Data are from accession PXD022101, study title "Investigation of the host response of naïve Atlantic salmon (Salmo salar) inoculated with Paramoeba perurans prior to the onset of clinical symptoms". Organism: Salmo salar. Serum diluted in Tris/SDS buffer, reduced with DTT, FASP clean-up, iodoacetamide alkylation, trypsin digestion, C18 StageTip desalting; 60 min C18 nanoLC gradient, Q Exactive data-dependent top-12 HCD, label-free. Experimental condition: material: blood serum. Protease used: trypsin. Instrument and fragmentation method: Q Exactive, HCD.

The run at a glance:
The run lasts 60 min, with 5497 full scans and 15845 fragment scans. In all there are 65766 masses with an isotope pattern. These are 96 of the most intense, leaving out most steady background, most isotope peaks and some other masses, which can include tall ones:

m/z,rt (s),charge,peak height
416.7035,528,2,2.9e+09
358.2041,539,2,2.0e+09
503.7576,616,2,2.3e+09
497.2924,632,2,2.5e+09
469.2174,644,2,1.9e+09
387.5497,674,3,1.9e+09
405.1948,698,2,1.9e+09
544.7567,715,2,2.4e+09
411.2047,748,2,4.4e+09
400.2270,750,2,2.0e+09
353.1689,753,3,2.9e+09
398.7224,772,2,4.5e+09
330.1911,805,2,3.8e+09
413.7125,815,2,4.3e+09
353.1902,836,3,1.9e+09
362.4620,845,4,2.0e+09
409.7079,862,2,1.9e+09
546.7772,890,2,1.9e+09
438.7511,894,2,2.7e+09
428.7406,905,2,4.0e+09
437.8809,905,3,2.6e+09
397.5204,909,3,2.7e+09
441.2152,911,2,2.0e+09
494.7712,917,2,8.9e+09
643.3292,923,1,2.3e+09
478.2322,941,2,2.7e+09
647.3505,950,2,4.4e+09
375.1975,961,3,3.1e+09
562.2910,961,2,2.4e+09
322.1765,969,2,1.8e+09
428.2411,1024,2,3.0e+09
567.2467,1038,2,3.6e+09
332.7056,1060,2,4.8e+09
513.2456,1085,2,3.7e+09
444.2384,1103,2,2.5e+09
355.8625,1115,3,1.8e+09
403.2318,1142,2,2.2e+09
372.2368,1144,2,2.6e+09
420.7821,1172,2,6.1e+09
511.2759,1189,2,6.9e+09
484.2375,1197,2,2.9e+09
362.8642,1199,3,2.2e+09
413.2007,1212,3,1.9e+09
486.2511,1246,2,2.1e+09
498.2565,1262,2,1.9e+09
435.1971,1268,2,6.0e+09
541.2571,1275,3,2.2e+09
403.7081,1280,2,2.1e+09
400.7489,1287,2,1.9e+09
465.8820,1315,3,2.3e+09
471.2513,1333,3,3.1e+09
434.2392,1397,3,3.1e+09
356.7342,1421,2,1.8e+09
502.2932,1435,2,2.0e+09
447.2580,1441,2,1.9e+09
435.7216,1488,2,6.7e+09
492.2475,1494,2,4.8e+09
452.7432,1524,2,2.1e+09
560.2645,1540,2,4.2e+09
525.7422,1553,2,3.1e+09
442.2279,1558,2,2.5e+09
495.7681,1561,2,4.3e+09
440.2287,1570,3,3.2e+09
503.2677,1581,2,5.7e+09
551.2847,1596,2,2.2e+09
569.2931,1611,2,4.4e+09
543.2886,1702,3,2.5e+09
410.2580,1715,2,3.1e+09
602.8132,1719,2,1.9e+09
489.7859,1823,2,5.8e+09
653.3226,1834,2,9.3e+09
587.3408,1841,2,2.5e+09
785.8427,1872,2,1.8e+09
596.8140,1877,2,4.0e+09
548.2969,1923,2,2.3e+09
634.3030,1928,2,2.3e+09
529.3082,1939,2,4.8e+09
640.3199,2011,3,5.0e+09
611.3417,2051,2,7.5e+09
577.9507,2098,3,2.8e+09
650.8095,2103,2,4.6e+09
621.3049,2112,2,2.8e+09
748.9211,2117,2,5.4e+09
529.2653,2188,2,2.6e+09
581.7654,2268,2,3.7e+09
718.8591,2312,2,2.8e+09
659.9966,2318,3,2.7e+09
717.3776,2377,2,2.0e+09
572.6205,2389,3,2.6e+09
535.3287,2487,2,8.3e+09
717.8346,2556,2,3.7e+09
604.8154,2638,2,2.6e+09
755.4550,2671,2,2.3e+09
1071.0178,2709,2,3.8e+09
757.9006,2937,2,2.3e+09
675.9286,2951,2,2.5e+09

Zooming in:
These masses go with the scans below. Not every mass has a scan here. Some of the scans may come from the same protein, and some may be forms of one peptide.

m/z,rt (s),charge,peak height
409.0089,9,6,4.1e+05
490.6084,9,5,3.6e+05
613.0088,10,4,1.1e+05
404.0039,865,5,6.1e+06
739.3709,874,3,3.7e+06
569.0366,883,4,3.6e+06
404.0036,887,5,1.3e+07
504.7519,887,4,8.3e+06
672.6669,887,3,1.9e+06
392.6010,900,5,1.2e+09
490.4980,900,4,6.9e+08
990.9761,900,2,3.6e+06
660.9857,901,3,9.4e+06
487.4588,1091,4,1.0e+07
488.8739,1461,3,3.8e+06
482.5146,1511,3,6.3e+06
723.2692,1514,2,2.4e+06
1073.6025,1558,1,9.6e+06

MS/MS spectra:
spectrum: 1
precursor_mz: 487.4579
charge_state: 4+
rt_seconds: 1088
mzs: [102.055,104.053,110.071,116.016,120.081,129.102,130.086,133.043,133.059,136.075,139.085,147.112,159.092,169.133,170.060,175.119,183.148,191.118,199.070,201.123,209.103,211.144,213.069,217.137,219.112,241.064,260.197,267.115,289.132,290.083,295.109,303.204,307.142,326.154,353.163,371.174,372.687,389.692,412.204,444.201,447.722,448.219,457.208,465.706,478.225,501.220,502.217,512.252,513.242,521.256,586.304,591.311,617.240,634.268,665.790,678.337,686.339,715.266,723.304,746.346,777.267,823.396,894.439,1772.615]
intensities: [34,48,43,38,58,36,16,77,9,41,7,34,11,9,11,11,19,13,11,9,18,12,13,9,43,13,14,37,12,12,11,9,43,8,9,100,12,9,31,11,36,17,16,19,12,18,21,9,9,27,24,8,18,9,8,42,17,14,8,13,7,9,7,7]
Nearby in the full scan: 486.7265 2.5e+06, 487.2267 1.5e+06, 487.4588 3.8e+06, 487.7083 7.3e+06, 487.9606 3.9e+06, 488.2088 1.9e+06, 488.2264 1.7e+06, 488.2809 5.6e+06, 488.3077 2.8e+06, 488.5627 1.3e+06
Fragment assignments: y(1) +K = 147.112, y(2) +C[Carbamidomethyl] = 307.142, y(3) +H = 444.201, y(4) +G = 501.220, y(5) +K[Carbamidomethyl] = 686.339, y(6) +H = 823.396, y(6)^2+ = 412.204, y(7) +A = 894.439, y(7)^2+ = 447.722, y(8)^2+ +F = 521.256, y(10)^2+ +C[Carbamidomethyl]E = 665.790, y(11)^2+ +D = 723.304, b(3) +C[Carbamidomethyl]PL = 371.174, b(4) +M = 502.217, b(5) +D = 617.240, b(6) +C[Carbamidomethyl] = 777.267, y(1)-H2O = 129.102, y(1)-NH3 = 130.086, y(2)-H2O = 289.132, b(3)-H2O = 353.163, a(1) = 133.043, int PL-CO = 183.148, int FA-CO = 191.118, int AH = 209.103, int PL = 211.144, int FA = 219.112, int PLMD = 457.208, immonium E = 102.055, immonium M = 104.053, immonium H = 110.071, immonium F = 120.081
Suggested sequence: C[Carbamidomethyl]PLMDC[Carbamidomethyl]EFAHK[Carbamidomethyl]GHC[Carbamidomethyl]K [0.70]
From: Fetuin B (fetub, A0A1S3KK24), if the peptide is right

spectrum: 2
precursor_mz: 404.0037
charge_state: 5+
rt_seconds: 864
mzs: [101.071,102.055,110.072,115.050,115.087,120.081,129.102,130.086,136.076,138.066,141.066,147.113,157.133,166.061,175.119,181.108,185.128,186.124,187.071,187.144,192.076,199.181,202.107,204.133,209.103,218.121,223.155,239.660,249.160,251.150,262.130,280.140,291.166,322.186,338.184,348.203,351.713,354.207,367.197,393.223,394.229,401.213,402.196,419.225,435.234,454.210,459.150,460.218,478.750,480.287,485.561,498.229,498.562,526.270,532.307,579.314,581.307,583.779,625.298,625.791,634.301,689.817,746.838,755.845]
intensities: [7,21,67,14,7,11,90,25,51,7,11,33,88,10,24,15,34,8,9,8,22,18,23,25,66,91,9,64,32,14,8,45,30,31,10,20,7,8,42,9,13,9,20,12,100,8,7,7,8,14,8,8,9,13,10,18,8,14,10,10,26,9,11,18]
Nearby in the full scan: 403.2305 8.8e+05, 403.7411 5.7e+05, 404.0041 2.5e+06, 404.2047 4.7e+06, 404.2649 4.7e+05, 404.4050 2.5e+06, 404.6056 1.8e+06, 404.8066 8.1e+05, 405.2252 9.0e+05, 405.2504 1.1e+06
Fragment assignments: y(1) +K = 147.113, y(2) +G = 204.133, y(3) +S = 291.166, y(4) +Q = 419.225, y(5) +L = 532.307, y(9)^2+ = 526.270, y(10)^2+ +D = 583.779, y(11)^2+ +T = 634.301, y(14)^2+ +GGE = 755.845, b(3) +AAH = 280.140, b(4) +L = 393.223, y(1)-H2O = 129.102, y(1)-NH3 = 130.086, y(2)-H2O = 186.124, y(4)-H2O = 401.213, y(4)-NH3 = 402.196, y(11)-NH3^2+ = 625.791, y(12)-H2O^2+ = 689.817, y(14)-H2O^2+ = 746.838, b(3)-H2O = 262.130, a(2) = 115.087, int AHL = 322.186, immonium Q = 101.071, immonium E = 102.055, immonium H = 110.072
Suggested sequence: AAHLLGGETDHSH[Carbamidomethyl]TLQSGK [0.35]; AAHLLGGETDH[Carbamidomethyl]SHTLQSGK [0.35]
From: Fetuin B (fetub, A0A1S3KK24), if the peptide is right

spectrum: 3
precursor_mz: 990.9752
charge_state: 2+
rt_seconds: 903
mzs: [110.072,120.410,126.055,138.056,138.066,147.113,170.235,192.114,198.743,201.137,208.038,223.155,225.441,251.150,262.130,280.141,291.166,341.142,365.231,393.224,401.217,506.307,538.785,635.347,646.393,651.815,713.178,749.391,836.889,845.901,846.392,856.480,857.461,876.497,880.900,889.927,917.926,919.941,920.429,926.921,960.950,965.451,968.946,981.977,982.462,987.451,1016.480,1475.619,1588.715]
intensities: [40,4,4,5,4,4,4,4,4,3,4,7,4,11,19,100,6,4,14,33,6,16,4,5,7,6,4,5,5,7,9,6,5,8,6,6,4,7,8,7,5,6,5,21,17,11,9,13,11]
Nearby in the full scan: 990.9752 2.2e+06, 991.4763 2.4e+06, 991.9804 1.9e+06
Fragment assignments: y(1) +K = 147.113, y(3) +SG = 291.166, y(8) = 857.461, y(15) = 1588.715, y(17)^2+ +HL = 919.941, b(3) +AAH = 280.141, b(4) +L = 393.224, b(5) +L = 506.307, b(8) +GGE = 749.391, b(10) +TD[Cation:Na] = 987.451, b(16)^2+ = 845.901, b(18)^2+ +SG = 917.926, y(4)-H2O = 401.217, b(3)-H2O = 262.130, b(16)-H2O^2+ = 836.889, b(17)-NH3^2+ = 880.900, a(4) = 365.231, precursor-H2O^2+ = 981.977, precursor-NH3^2+ = 982.462, int HL-CO = 223.155, int HL = 251.150, immonium H = 110.072
Suggested sequence: AAHLLGGETDHSHTLQSGK, carrying a sodium ion in place of a proton (+21.982 Da) at an undetermined site [0.90]
From: Fetuin B (fetub, A0A1S3KK24)

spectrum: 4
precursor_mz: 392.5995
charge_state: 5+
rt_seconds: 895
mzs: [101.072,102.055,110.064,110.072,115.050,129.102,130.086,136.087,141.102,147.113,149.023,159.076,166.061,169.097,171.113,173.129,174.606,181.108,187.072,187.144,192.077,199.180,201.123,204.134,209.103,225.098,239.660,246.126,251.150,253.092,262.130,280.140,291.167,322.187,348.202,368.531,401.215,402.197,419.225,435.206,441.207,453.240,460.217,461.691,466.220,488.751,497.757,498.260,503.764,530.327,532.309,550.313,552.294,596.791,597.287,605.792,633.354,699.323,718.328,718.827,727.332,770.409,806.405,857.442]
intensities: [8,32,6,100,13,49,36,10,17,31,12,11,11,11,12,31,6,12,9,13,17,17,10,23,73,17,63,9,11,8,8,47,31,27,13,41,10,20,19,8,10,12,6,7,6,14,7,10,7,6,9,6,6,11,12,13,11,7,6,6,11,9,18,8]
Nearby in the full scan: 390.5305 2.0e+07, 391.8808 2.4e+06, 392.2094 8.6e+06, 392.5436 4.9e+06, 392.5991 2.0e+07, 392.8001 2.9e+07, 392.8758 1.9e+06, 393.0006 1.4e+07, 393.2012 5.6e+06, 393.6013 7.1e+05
Relative to scan 3, the neutral mass is about 21.97 Da lighter. The peaks in common include that scan's b(3), y(1), y(3) and y(8).
Fragment assignments: y(1) +K = 147.113, y(2) +G = 204.134, y(3) +S = 291.167, y(4) +Q = 419.225, y(5) +L = 532.309, y(6) +T = 633.354, y(7) +H = 770.409, y(8) +S = 857.442, y(9)^2+ +H = 497.757, y(11)^2+ +TD = 605.792, y(13)^3+ +GE = 466.220, y(14)^2+ +G = 727.332, b(3) +AAH = 280.140, y(1)-H2O = 129.102, y(1)-NH3 = 130.086, y(4)-H2O = 401.215, y(4)-NH3 = 402.197, y(9)-H2O^2+ = 488.751, y(11)-H2O^2+ = 596.791, y(11)-NH3^2+ = 597.287, y(14)-H2O^2+ = 718.328, y(14)-NH3^2+ = 718.827, b(3)-H2O = 262.130, int AHL = 322.187, immonium Q = 101.072, immonium E = 102.055, immonium H = 110.072
Suggested sequence: AAHLLGGETDHSHTLQSGK [0.98]
From: Fetuin B (fetub, A0A1S3KK24)

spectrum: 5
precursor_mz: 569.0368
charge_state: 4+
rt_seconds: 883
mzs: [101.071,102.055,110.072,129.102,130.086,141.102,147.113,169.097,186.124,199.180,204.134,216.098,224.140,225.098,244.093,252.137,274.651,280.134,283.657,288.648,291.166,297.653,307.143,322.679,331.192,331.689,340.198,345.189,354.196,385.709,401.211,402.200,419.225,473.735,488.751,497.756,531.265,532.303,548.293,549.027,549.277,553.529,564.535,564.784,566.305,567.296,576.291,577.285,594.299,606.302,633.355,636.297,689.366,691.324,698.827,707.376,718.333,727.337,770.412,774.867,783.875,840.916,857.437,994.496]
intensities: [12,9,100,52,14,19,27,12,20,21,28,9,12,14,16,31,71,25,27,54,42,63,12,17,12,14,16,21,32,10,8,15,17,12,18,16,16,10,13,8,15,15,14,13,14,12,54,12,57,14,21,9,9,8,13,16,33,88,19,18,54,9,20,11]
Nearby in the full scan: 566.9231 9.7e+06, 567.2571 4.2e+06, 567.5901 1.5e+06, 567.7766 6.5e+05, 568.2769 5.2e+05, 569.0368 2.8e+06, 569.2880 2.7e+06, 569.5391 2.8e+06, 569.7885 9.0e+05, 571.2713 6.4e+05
Fragment assignments: y(1) +K = 147.113, y(2) +G = 204.134, y(3) +S = 291.166, y(4) +Q = 419.225, y(5) +L = 532.303, y(6) +T = 633.355, y(7) +H = 770.412, y(7)^2+ = 385.709, y(8) +S = 857.437, y(9) +H = 994.496, y(9)^2+ = 497.756, y(13)^2+ = 698.827, y(14)^2+ +G = 727.337, y(15)^2+ +L = 783.875, y(17)^3+ +HL = 606.302, b(5) = 594.299, b(5)^2+ = 297.653, b(6) +L = 707.376, b(6)^2+ = 354.196, y(1)-H2O = 129.102, y(1)-NH3 = 130.086, y(2)-H2O = 186.124, y(4)-H2O = 401.211, y(4)-NH3 = 402.200, y(9)-H2O^2+ = 488.751, y(14)-H2O^2+ = 718.333, y(15)-H2O^2+ = 774.867, b(5)-H2O = 576.291, b(5)-H2O^2+ = 288.648, b(6)-H2O = 689.366, b(6)-H2O^2+ = 345.189, a(1) = 102.055, a(5) = 566.305, precursor-H2O^4+ = 564.535, precursor-NH3^4+ = 564.784, int QS = 216.098, int HS = 225.098, int GGE = 244.093, immonium Q = 101.071, immonium H = 110.072
Suggested sequence: EK[Carbamidomethyl]AAHLLGGETDHSHTLQSGK [0.40]; EKAAH[Carbamidomethyl]LLGGETDHSHTLQSGK [0.15]; [Carbamidomethyl]-EKAAHLLGGETDHSHTLQSGK [0.15]
From: Fetuin B (fetub, A0A1S3KK24), if the peptide is right

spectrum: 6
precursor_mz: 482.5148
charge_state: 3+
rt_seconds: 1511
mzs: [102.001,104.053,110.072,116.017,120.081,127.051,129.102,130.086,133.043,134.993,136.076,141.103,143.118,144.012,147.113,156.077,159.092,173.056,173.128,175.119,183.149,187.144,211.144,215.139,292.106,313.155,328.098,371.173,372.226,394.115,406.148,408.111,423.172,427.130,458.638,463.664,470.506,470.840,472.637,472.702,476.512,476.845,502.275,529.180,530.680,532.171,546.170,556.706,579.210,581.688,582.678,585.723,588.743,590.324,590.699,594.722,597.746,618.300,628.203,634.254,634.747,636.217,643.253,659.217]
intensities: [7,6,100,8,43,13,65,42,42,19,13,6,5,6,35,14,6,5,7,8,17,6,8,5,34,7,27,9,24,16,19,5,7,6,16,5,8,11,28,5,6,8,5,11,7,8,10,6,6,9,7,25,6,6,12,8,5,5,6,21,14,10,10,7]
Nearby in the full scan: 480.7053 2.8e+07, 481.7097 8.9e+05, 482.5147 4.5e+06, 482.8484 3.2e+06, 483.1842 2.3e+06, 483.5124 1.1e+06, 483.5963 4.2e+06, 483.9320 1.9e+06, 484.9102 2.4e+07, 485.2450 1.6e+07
Fragment assignments: y(1) +K = 147.113, y(4) +FAH = 502.275, y(9)^2+ = 594.722, y(10)^2+ +P = 643.253, b(3) +C[Carbamidomethyl]PL = 371.173, y(1)-H2O = 129.102, y(1)-NH3 = 130.086, y(7)-H2O^2+ = 463.664, y(8)-H2O^2+ = 529.180, y(9)-H2O^2+ = 585.723, y(10)-H2O^2+ = 634.254, y(10)-NH3^2+ = 634.747, a(1) = 133.043, precursor-H2O^3+ = 476.512, precursor-NH3^3+ = 476.845, int PL-CO = 183.149, int PL = 211.144, immonium M = 104.053, immonium H = 110.072, immonium F = 120.081
Suggested sequence: C[Carbamidomethyl]PLMDC[Carbamidomethyl]EFAHK plus a calcium ion in place of two protons (+37.947 Da), site not determined [0.90]
From: Fetuin B (fetub, A0A1S3KK24)

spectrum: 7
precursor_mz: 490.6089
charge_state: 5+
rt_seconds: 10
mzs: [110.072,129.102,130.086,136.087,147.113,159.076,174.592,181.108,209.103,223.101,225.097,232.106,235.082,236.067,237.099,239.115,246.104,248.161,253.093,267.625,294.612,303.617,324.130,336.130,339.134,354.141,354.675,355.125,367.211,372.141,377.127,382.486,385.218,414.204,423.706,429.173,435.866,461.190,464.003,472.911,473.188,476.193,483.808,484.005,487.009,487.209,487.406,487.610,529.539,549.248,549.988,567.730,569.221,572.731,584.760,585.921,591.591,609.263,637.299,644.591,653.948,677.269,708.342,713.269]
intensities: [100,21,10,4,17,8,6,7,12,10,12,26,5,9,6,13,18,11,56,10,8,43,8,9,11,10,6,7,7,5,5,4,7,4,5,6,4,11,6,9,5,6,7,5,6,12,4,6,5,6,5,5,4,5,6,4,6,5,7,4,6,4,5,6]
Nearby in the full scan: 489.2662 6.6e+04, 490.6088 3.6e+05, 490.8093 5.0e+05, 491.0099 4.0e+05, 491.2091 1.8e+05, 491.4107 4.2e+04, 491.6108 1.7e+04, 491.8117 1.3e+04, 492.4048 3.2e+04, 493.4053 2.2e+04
Fragment assignments: y(1) +K = 147.113, y(2) +T = 248.161, y(3) +H = 385.218, y(5) +HD = 637.299, y(6) +A = 708.342, y(6)^2+ = 354.675, y(9)^2+ +HDH = 549.248, y(10)^2+ +A = 584.760, y(11)^3+ +H = 435.866, y(16)^3+ = 591.591, b(2) +DH = 253.093, b(3) +T = 354.141, b(4)^2+ +H = 246.104, b(5)^2+ +D = 303.617, b(6) +A = 677.269, b(6)^2+ = 339.134, y(1)-H2O = 129.102, y(1)-NH3 = 130.086, y(3)-H2O = 367.211, b(2)-H2O = 235.082, b(3)-H2O = 336.130, b(4)-H2O = 473.188, b(4)-H2O^2+ = 237.099, b(5)-H2O^2+ = 294.612, a(2) = 225.097, precursor-H2O^5+ = 487.009, precursor-NH3^5+ = 487.209, int AS = 159.076, int AH-CO = 181.108, int AH = 209.103, int HT = 239.115, int HDA = 324.130, int AHDH = 461.190, immonium H = 110.072, precursor-NH3^5+ isotope = 487.406, precursor-NH3^5+ 2nd isotope = 487.610
Suggested sequence: DHTHDASGAHDHAHDHAHDHTK [0.99]
From: Fetuin B (fetub, A0A1S3KK24)

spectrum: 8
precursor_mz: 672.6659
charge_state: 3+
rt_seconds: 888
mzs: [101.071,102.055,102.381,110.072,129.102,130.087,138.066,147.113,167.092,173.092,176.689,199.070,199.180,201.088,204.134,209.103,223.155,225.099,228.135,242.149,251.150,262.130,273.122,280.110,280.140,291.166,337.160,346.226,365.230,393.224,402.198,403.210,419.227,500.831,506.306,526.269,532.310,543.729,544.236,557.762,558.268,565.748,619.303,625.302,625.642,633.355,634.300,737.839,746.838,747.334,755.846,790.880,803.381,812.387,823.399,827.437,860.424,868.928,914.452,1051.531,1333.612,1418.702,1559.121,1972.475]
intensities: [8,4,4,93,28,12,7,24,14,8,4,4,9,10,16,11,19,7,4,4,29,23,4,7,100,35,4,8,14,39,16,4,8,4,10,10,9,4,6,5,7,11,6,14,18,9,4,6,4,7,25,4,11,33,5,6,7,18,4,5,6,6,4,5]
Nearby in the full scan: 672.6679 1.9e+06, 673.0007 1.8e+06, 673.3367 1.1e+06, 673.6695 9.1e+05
Relative to scan 4, the neutral mass is about 57.01 Da heavier. Shared peaks include scan 4's b(3), y(1), y(2), y(3), y(4), y(5) and y(6). Shifted by that mass, divided by the ion's charge: scan 4's y(7) to 827.437, y(9)^2+ to 526.269, y(11)^2+ to 634.300, y(14)^2+ to 755.846.
Fragment assignments: y(1) +K = 147.113, y(2) +G = 204.134, y(3) +S = 291.166, y(4) +Q = 419.227, y(5) +L = 532.310, y(6) +T = 633.355, y(7) +H[Carbamidomethyl] = 827.437, y(9) +HS = 1051.531, y(9)^2+ = 526.269, y(11)^2+ +TD = 634.300, y(14)^2+ +GGE = 755.846, y(15)^2+ +L = 812.387, y(16)^2+ +L = 868.928, b(3) +AAH = 280.140, b(4) +L = 393.224, b(5) +L = 506.306, y(1)-H2O = 129.102, y(1)-NH3 = 130.087, y(4)-NH3 = 402.198, y(11)-H2O^2+ = 625.302, y(14)-H2O^2+ = 746.838, y(14)-NH3^2+ = 747.334, y(15)-H2O^2+ = 803.381, y(16)-NH3^2+ = 860.424, b(3)-H2O = 262.130, a(4) = 365.230, int AH = 209.103, int HL-CO = 223.155, int HS = 225.099, int LGG = 228.135, int LQ = 242.149, int HL = 251.150, immonium Q = 101.071, immonium E = 102.055, immonium H = 110.072
Suggested sequence: AAHLLGGETDHSH[Carbamidomethyl]TLQSGK [0.90]
From: Fetuin B (fetub, A0A1S3KK24)

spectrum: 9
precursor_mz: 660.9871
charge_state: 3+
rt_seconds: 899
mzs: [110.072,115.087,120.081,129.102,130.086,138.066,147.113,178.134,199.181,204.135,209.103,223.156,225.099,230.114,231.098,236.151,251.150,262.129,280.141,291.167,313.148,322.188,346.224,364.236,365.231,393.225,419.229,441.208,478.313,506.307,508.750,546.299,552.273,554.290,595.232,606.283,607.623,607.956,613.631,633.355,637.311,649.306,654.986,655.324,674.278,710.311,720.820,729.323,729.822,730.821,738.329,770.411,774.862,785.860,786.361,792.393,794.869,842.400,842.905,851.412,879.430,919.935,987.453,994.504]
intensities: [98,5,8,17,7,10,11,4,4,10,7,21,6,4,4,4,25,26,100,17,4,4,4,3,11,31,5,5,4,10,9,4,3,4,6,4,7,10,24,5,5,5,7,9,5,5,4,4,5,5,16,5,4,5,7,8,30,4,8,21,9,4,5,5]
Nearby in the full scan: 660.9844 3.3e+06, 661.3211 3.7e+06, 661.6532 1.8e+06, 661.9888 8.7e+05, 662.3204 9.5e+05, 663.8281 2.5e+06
Same neutral mass as scan 3, in a different charge state and at about the same time. A modification may sit on another residue here, which would move the fragments between the two sites. Recurring here: that scan's b(3), b(4), b(5), b(10), y(1), y(3) and y(17)^2+.
Fragment assignments: y(1) +K = 147.113, y(2) +G = 204.135, y(3) +S = 291.167, y(4) +Q = 419.229, y(6) +TL = 633.355, y(7) +H = 770.411, y(9) +HS = 994.504, y(14)^2+ = 738.329, y(15)^2+ +L = 794.869, y(16)^2+ +L = 851.412, y(17)^2+ +H = 919.935, y(17)^3+ = 613.631, y(18)^3+ +A = 637.311, b(3) +AAH = 280.141, b(4) +L = 393.225, b(5) +L = 506.307, b(10) = 987.453, b(12)^2+ +HS = 606.283, y(1)-H2O = 129.102, y(1)-NH3 = 130.086, y(14)-H2O^2+ = 729.323, y(14)-NH3^2+ = 729.822, y(15)-H2O^2+ = 785.860, y(15)-NH3^2+ = 786.361, y(16)-H2O^2+ = 842.400, y(16)-NH3^2+ = 842.905, b(3)-H2O = 262.129, a(2) = 115.087, a(4) = 365.231, a(5) = 478.313, precursor-H2O^3+ = 654.986, int AH = 209.103, int HL-CO = 223.156, int HS = 225.099, int HL = 251.150, int AHL = 322.188, int HLL = 364.236, immonium H = 110.072, precursor-H2O^3+ isotope = 655.324
Suggested sequence: AAHLLGGETDHSHTLQSGK with a sodium ion in place of a proton (+21.982 Da) (unlocalised) [0.90]
From: Fetuin B (fetub, A0A1S3KK24)

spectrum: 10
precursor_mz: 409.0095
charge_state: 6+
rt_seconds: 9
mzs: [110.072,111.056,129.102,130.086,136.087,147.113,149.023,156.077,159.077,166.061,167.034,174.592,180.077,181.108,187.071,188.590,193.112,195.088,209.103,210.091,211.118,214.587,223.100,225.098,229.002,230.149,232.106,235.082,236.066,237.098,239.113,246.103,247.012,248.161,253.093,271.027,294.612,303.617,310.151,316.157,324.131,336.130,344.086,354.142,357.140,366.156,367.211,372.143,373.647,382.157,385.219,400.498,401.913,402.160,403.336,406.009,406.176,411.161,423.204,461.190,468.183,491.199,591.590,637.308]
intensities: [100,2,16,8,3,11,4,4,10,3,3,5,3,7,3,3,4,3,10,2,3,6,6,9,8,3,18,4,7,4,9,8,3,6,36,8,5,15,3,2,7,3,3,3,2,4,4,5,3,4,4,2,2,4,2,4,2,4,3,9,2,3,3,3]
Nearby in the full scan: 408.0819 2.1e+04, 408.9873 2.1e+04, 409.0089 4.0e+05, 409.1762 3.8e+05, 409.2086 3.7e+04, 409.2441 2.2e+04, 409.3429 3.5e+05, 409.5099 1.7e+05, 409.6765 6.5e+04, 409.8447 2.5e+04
The same neutral mass as scan 7, in a different charge state and at about the same time. Shared peaks include scan 7's b(3), b(4)^2+, b(5)^2+, y(1), y(2), y(3), y(5) and y(16)^3+.
Fragment assignments: y(1) +K = 147.113, y(2) +T = 248.161, y(3) +H = 385.219, y(3)^2+ = 193.112, y(5) +HD = 637.308, y(7)^2+ +HA = 423.204, y(16)^3+ = 591.590, b(2) +DH = 253.093, b(3) +T = 354.142, b(4) +H = 491.199, b(4)^2+ = 246.103, b(5)^2+ +D = 303.617, b(8)^2+ +ASG = 411.161, b(11)^3+ +AHD = 382.157, y(1)-H2O = 129.102, y(1)-NH3 = 130.086, y(2)-H2O = 230.149, y(3)-H2O = 367.211, y(5)-H2O^2+ = 310.151, b(2)-H2O = 235.082, b(3)-H2O = 336.130, b(4)-H2O^2+ = 237.098, b(5)-H2O^2+ = 294.612, b(7)-H2O^2+ = 373.647, b(8)-H2O^2+ = 402.160, a(2) = 225.098, precursor-H2O^6+ = 406.009, precursor-NH3^6+ = 406.176, int AS = 159.077, int AH-CO = 181.108, int DA = 187.071, int AH = 209.103, int HT-CO = 211.118, int HT = 239.113, int HDA = 324.131, int AHDH = 461.190, immonium H = 110.072
Suggested sequence: DHTHDASGAHDHAHDHAHDHTK [0.99]
From: Fetuin B (fetub, A0A1S3KK24)

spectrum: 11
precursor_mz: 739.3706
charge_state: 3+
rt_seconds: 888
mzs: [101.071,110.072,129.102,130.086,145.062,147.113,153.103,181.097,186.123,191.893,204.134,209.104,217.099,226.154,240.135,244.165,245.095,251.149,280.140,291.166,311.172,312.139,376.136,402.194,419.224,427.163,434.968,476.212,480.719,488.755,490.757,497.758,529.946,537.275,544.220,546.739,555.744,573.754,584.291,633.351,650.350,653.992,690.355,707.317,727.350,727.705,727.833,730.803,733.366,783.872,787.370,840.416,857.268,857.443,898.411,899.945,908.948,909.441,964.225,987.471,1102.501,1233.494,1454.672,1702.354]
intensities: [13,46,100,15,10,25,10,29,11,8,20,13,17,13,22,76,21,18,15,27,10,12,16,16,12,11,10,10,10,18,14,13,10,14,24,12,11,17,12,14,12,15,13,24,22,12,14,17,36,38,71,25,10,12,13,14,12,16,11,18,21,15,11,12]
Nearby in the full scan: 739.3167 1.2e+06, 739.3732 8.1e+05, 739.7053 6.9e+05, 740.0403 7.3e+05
Relative to scan 8, the neutral mass is about 200.11 Da heavier. Shared peaks include that scan's y(1), y(2), y(3), y(4) and y(6).
Fragment assignments: y(1) +K = 147.113, y(2) +G = 204.134, y(3) +S = 291.166, y(4) +Q = 419.224, y(6) +TL = 633.351, y(8) +SH = 857.443, y(9)^2+ +H = 497.758, y(15)^2+ = 783.872, y(16)^2+ +L = 840.416, y(17)^2+ +H = 908.948, b(5) = 537.275, b(6) +L = 650.350, y(1)-H2O = 129.102, y(1)-NH3 = 130.086, y(2)-H2O = 186.123, y(4)-NH3 = 402.194, y(9)-H2O^2+ = 488.755, y(17)-H2O^2+ = 899.945, b(2)-H2O = 240.135, b(3)-H2O = 311.172, precursor-H2O^3+ = 733.366, int AAH = 280.140, immonium Q = 101.071, immonium H = 110.072
Suggested sequence: EKAAHLLGGETDHSHTLQSGK [0.99]
From: Fetuin B (fetub, A0A1S3KK24)

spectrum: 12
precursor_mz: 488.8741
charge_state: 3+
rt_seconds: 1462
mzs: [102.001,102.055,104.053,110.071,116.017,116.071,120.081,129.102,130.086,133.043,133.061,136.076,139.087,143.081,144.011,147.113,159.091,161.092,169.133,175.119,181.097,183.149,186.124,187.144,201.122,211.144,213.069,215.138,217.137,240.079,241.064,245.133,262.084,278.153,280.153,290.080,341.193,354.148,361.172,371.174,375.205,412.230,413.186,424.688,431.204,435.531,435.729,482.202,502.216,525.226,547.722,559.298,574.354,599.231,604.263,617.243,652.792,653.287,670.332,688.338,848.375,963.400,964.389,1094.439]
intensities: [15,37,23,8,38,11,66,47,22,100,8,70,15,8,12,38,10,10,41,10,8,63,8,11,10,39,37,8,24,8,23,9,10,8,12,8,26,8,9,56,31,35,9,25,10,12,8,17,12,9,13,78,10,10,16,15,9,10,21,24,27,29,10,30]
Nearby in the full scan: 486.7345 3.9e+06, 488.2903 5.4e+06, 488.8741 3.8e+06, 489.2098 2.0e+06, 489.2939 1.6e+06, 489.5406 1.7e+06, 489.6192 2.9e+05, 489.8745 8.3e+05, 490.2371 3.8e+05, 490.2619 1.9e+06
Compared with scan 6, this peptide measures about 19.08 Da heavier. The peaks in common include that scan's b(3) and y(1). Moved by the same mass, divided by the ion's charge: scan 6's y(9)^2+ to 604.263, y(10)^2+ to 652.792.
Fragment assignments: y(1) +K = 147.113, y(2) +H[Carbamidomethyl] = 341.193, y(3) +A = 412.230, y(4) +F = 559.298, y(4)^2+ = 280.153, y(5) +E = 688.338, y(6) +C[Carbamidomethyl] = 848.375, y(6)^2+ = 424.688, y(7) +D = 963.400, y(7)^2+ = 482.202, y(8) +M = 1094.439, y(8)^2+ = 547.722, y(9)^2+ +L = 604.263, y(10)^2+ +P = 652.792, y(10)^3+ = 435.531, b(3) +C[Carbamidomethyl]PL = 371.174, b(4) +M = 502.216, b(5) +D = 617.243, y(1)-H2O = 129.102, y(1)-NH3 = 130.086, y(5)-H2O = 670.332, b(2)-H2O = 240.079, b(5)-H2O = 599.231, a(1) = 133.043, int PL-CO = 183.149, int PL = 211.144, int LM-CO = 217.137, int LM = 245.133, int C[Carbamidomethyl]E-CO = 262.084, int C[Carbamidomethyl]E = 290.080, immonium E = 102.055, immonium M = 104.053, immonium H = 110.071, immonium F = 120.081, y(10)^2+ isotope = 653.287
Suggested sequence: C[Carbamidomethyl]PLMDC[Carbamidomethyl]EFAH[Carbamidomethyl]K [0.90]
From: Fetuin B (fetub, A0A1S3KK24)

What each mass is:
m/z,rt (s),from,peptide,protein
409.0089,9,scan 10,DHTHDASGAHDHAHDHAHDHTK,fetub
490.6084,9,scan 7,DHTHDASGAHDHAHDHAHDHTK,fetub
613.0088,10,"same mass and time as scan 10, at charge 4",DHTHDASGAHDHAHDHAHDHTK,fetub
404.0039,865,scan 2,AAHLLGGETDHSH[Carbamidomethyl]TLQSGK (only a guess),"fetub, if the peptide is right"
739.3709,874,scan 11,EKAAHLLGGETDHSHTLQSGK,fetub
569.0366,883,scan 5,EK[Carbamidomethyl]AAHLLGGETDHSHTLQSGK (only a guess),"fetub, if the peptide is right"
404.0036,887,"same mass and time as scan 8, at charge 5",AAHLLGGETDHSH[Carbamidomethyl]TLQSGK,fetub
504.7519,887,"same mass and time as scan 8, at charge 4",AAHLLGGETDHSH[Carbamidomethyl]TLQSGK,fetub
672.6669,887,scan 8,AAHLLGGETDHSH[Carbamidomethyl]TLQSGK,fetub
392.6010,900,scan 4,AAHLLGGETDHSHTLQSGK,fetub
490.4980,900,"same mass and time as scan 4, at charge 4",AAHLLGGETDHSHTLQSGK,fetub
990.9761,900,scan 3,AAHLLGGETDHSHTLQSGK with a sodium ion in place of a proton (+21.982 Da) (unlocalised),fetub
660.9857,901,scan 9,AAHLLGGETDHSHTLQSGK + a sodium ion in place of a proton (+21.982 Da) (site open),fetub
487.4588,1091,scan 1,C[Carbamidomethyl]PLMDC[Carbamidomethyl]EFAHK[Carbamidomethyl]GHC[Carbamidomethyl]K (uncertain),"fetub, if the peptide is right"
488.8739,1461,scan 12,C[Carbamidomethyl]PLMDC[Carbamidomethyl]EFAH[Carbamidomethyl]K,fetub
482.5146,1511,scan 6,C[Carbamidomethyl]PLMDC[Carbamidomethyl]EFAHK with a calcium ion in place of two protons (+37.947 Da); the site is not settled,fetub
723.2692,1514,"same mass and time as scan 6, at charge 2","C[Carbamidomethyl]PLMDC[Carbamidomethyl]EFAHK plus a calcium ion in place of two protons (+37.947 Da), site not determined",fetub
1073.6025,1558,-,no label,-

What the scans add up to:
- Scans 3, 4, 6, 7, 8, 9, 10, 11 and 12: 4 peptides of Fetuin B (fetub, A0A1S3KK24). These scans cover residues 221-231, 263-283 and 287-308 of its 515 residues. Scans 1, 2 and 5 may belong here too.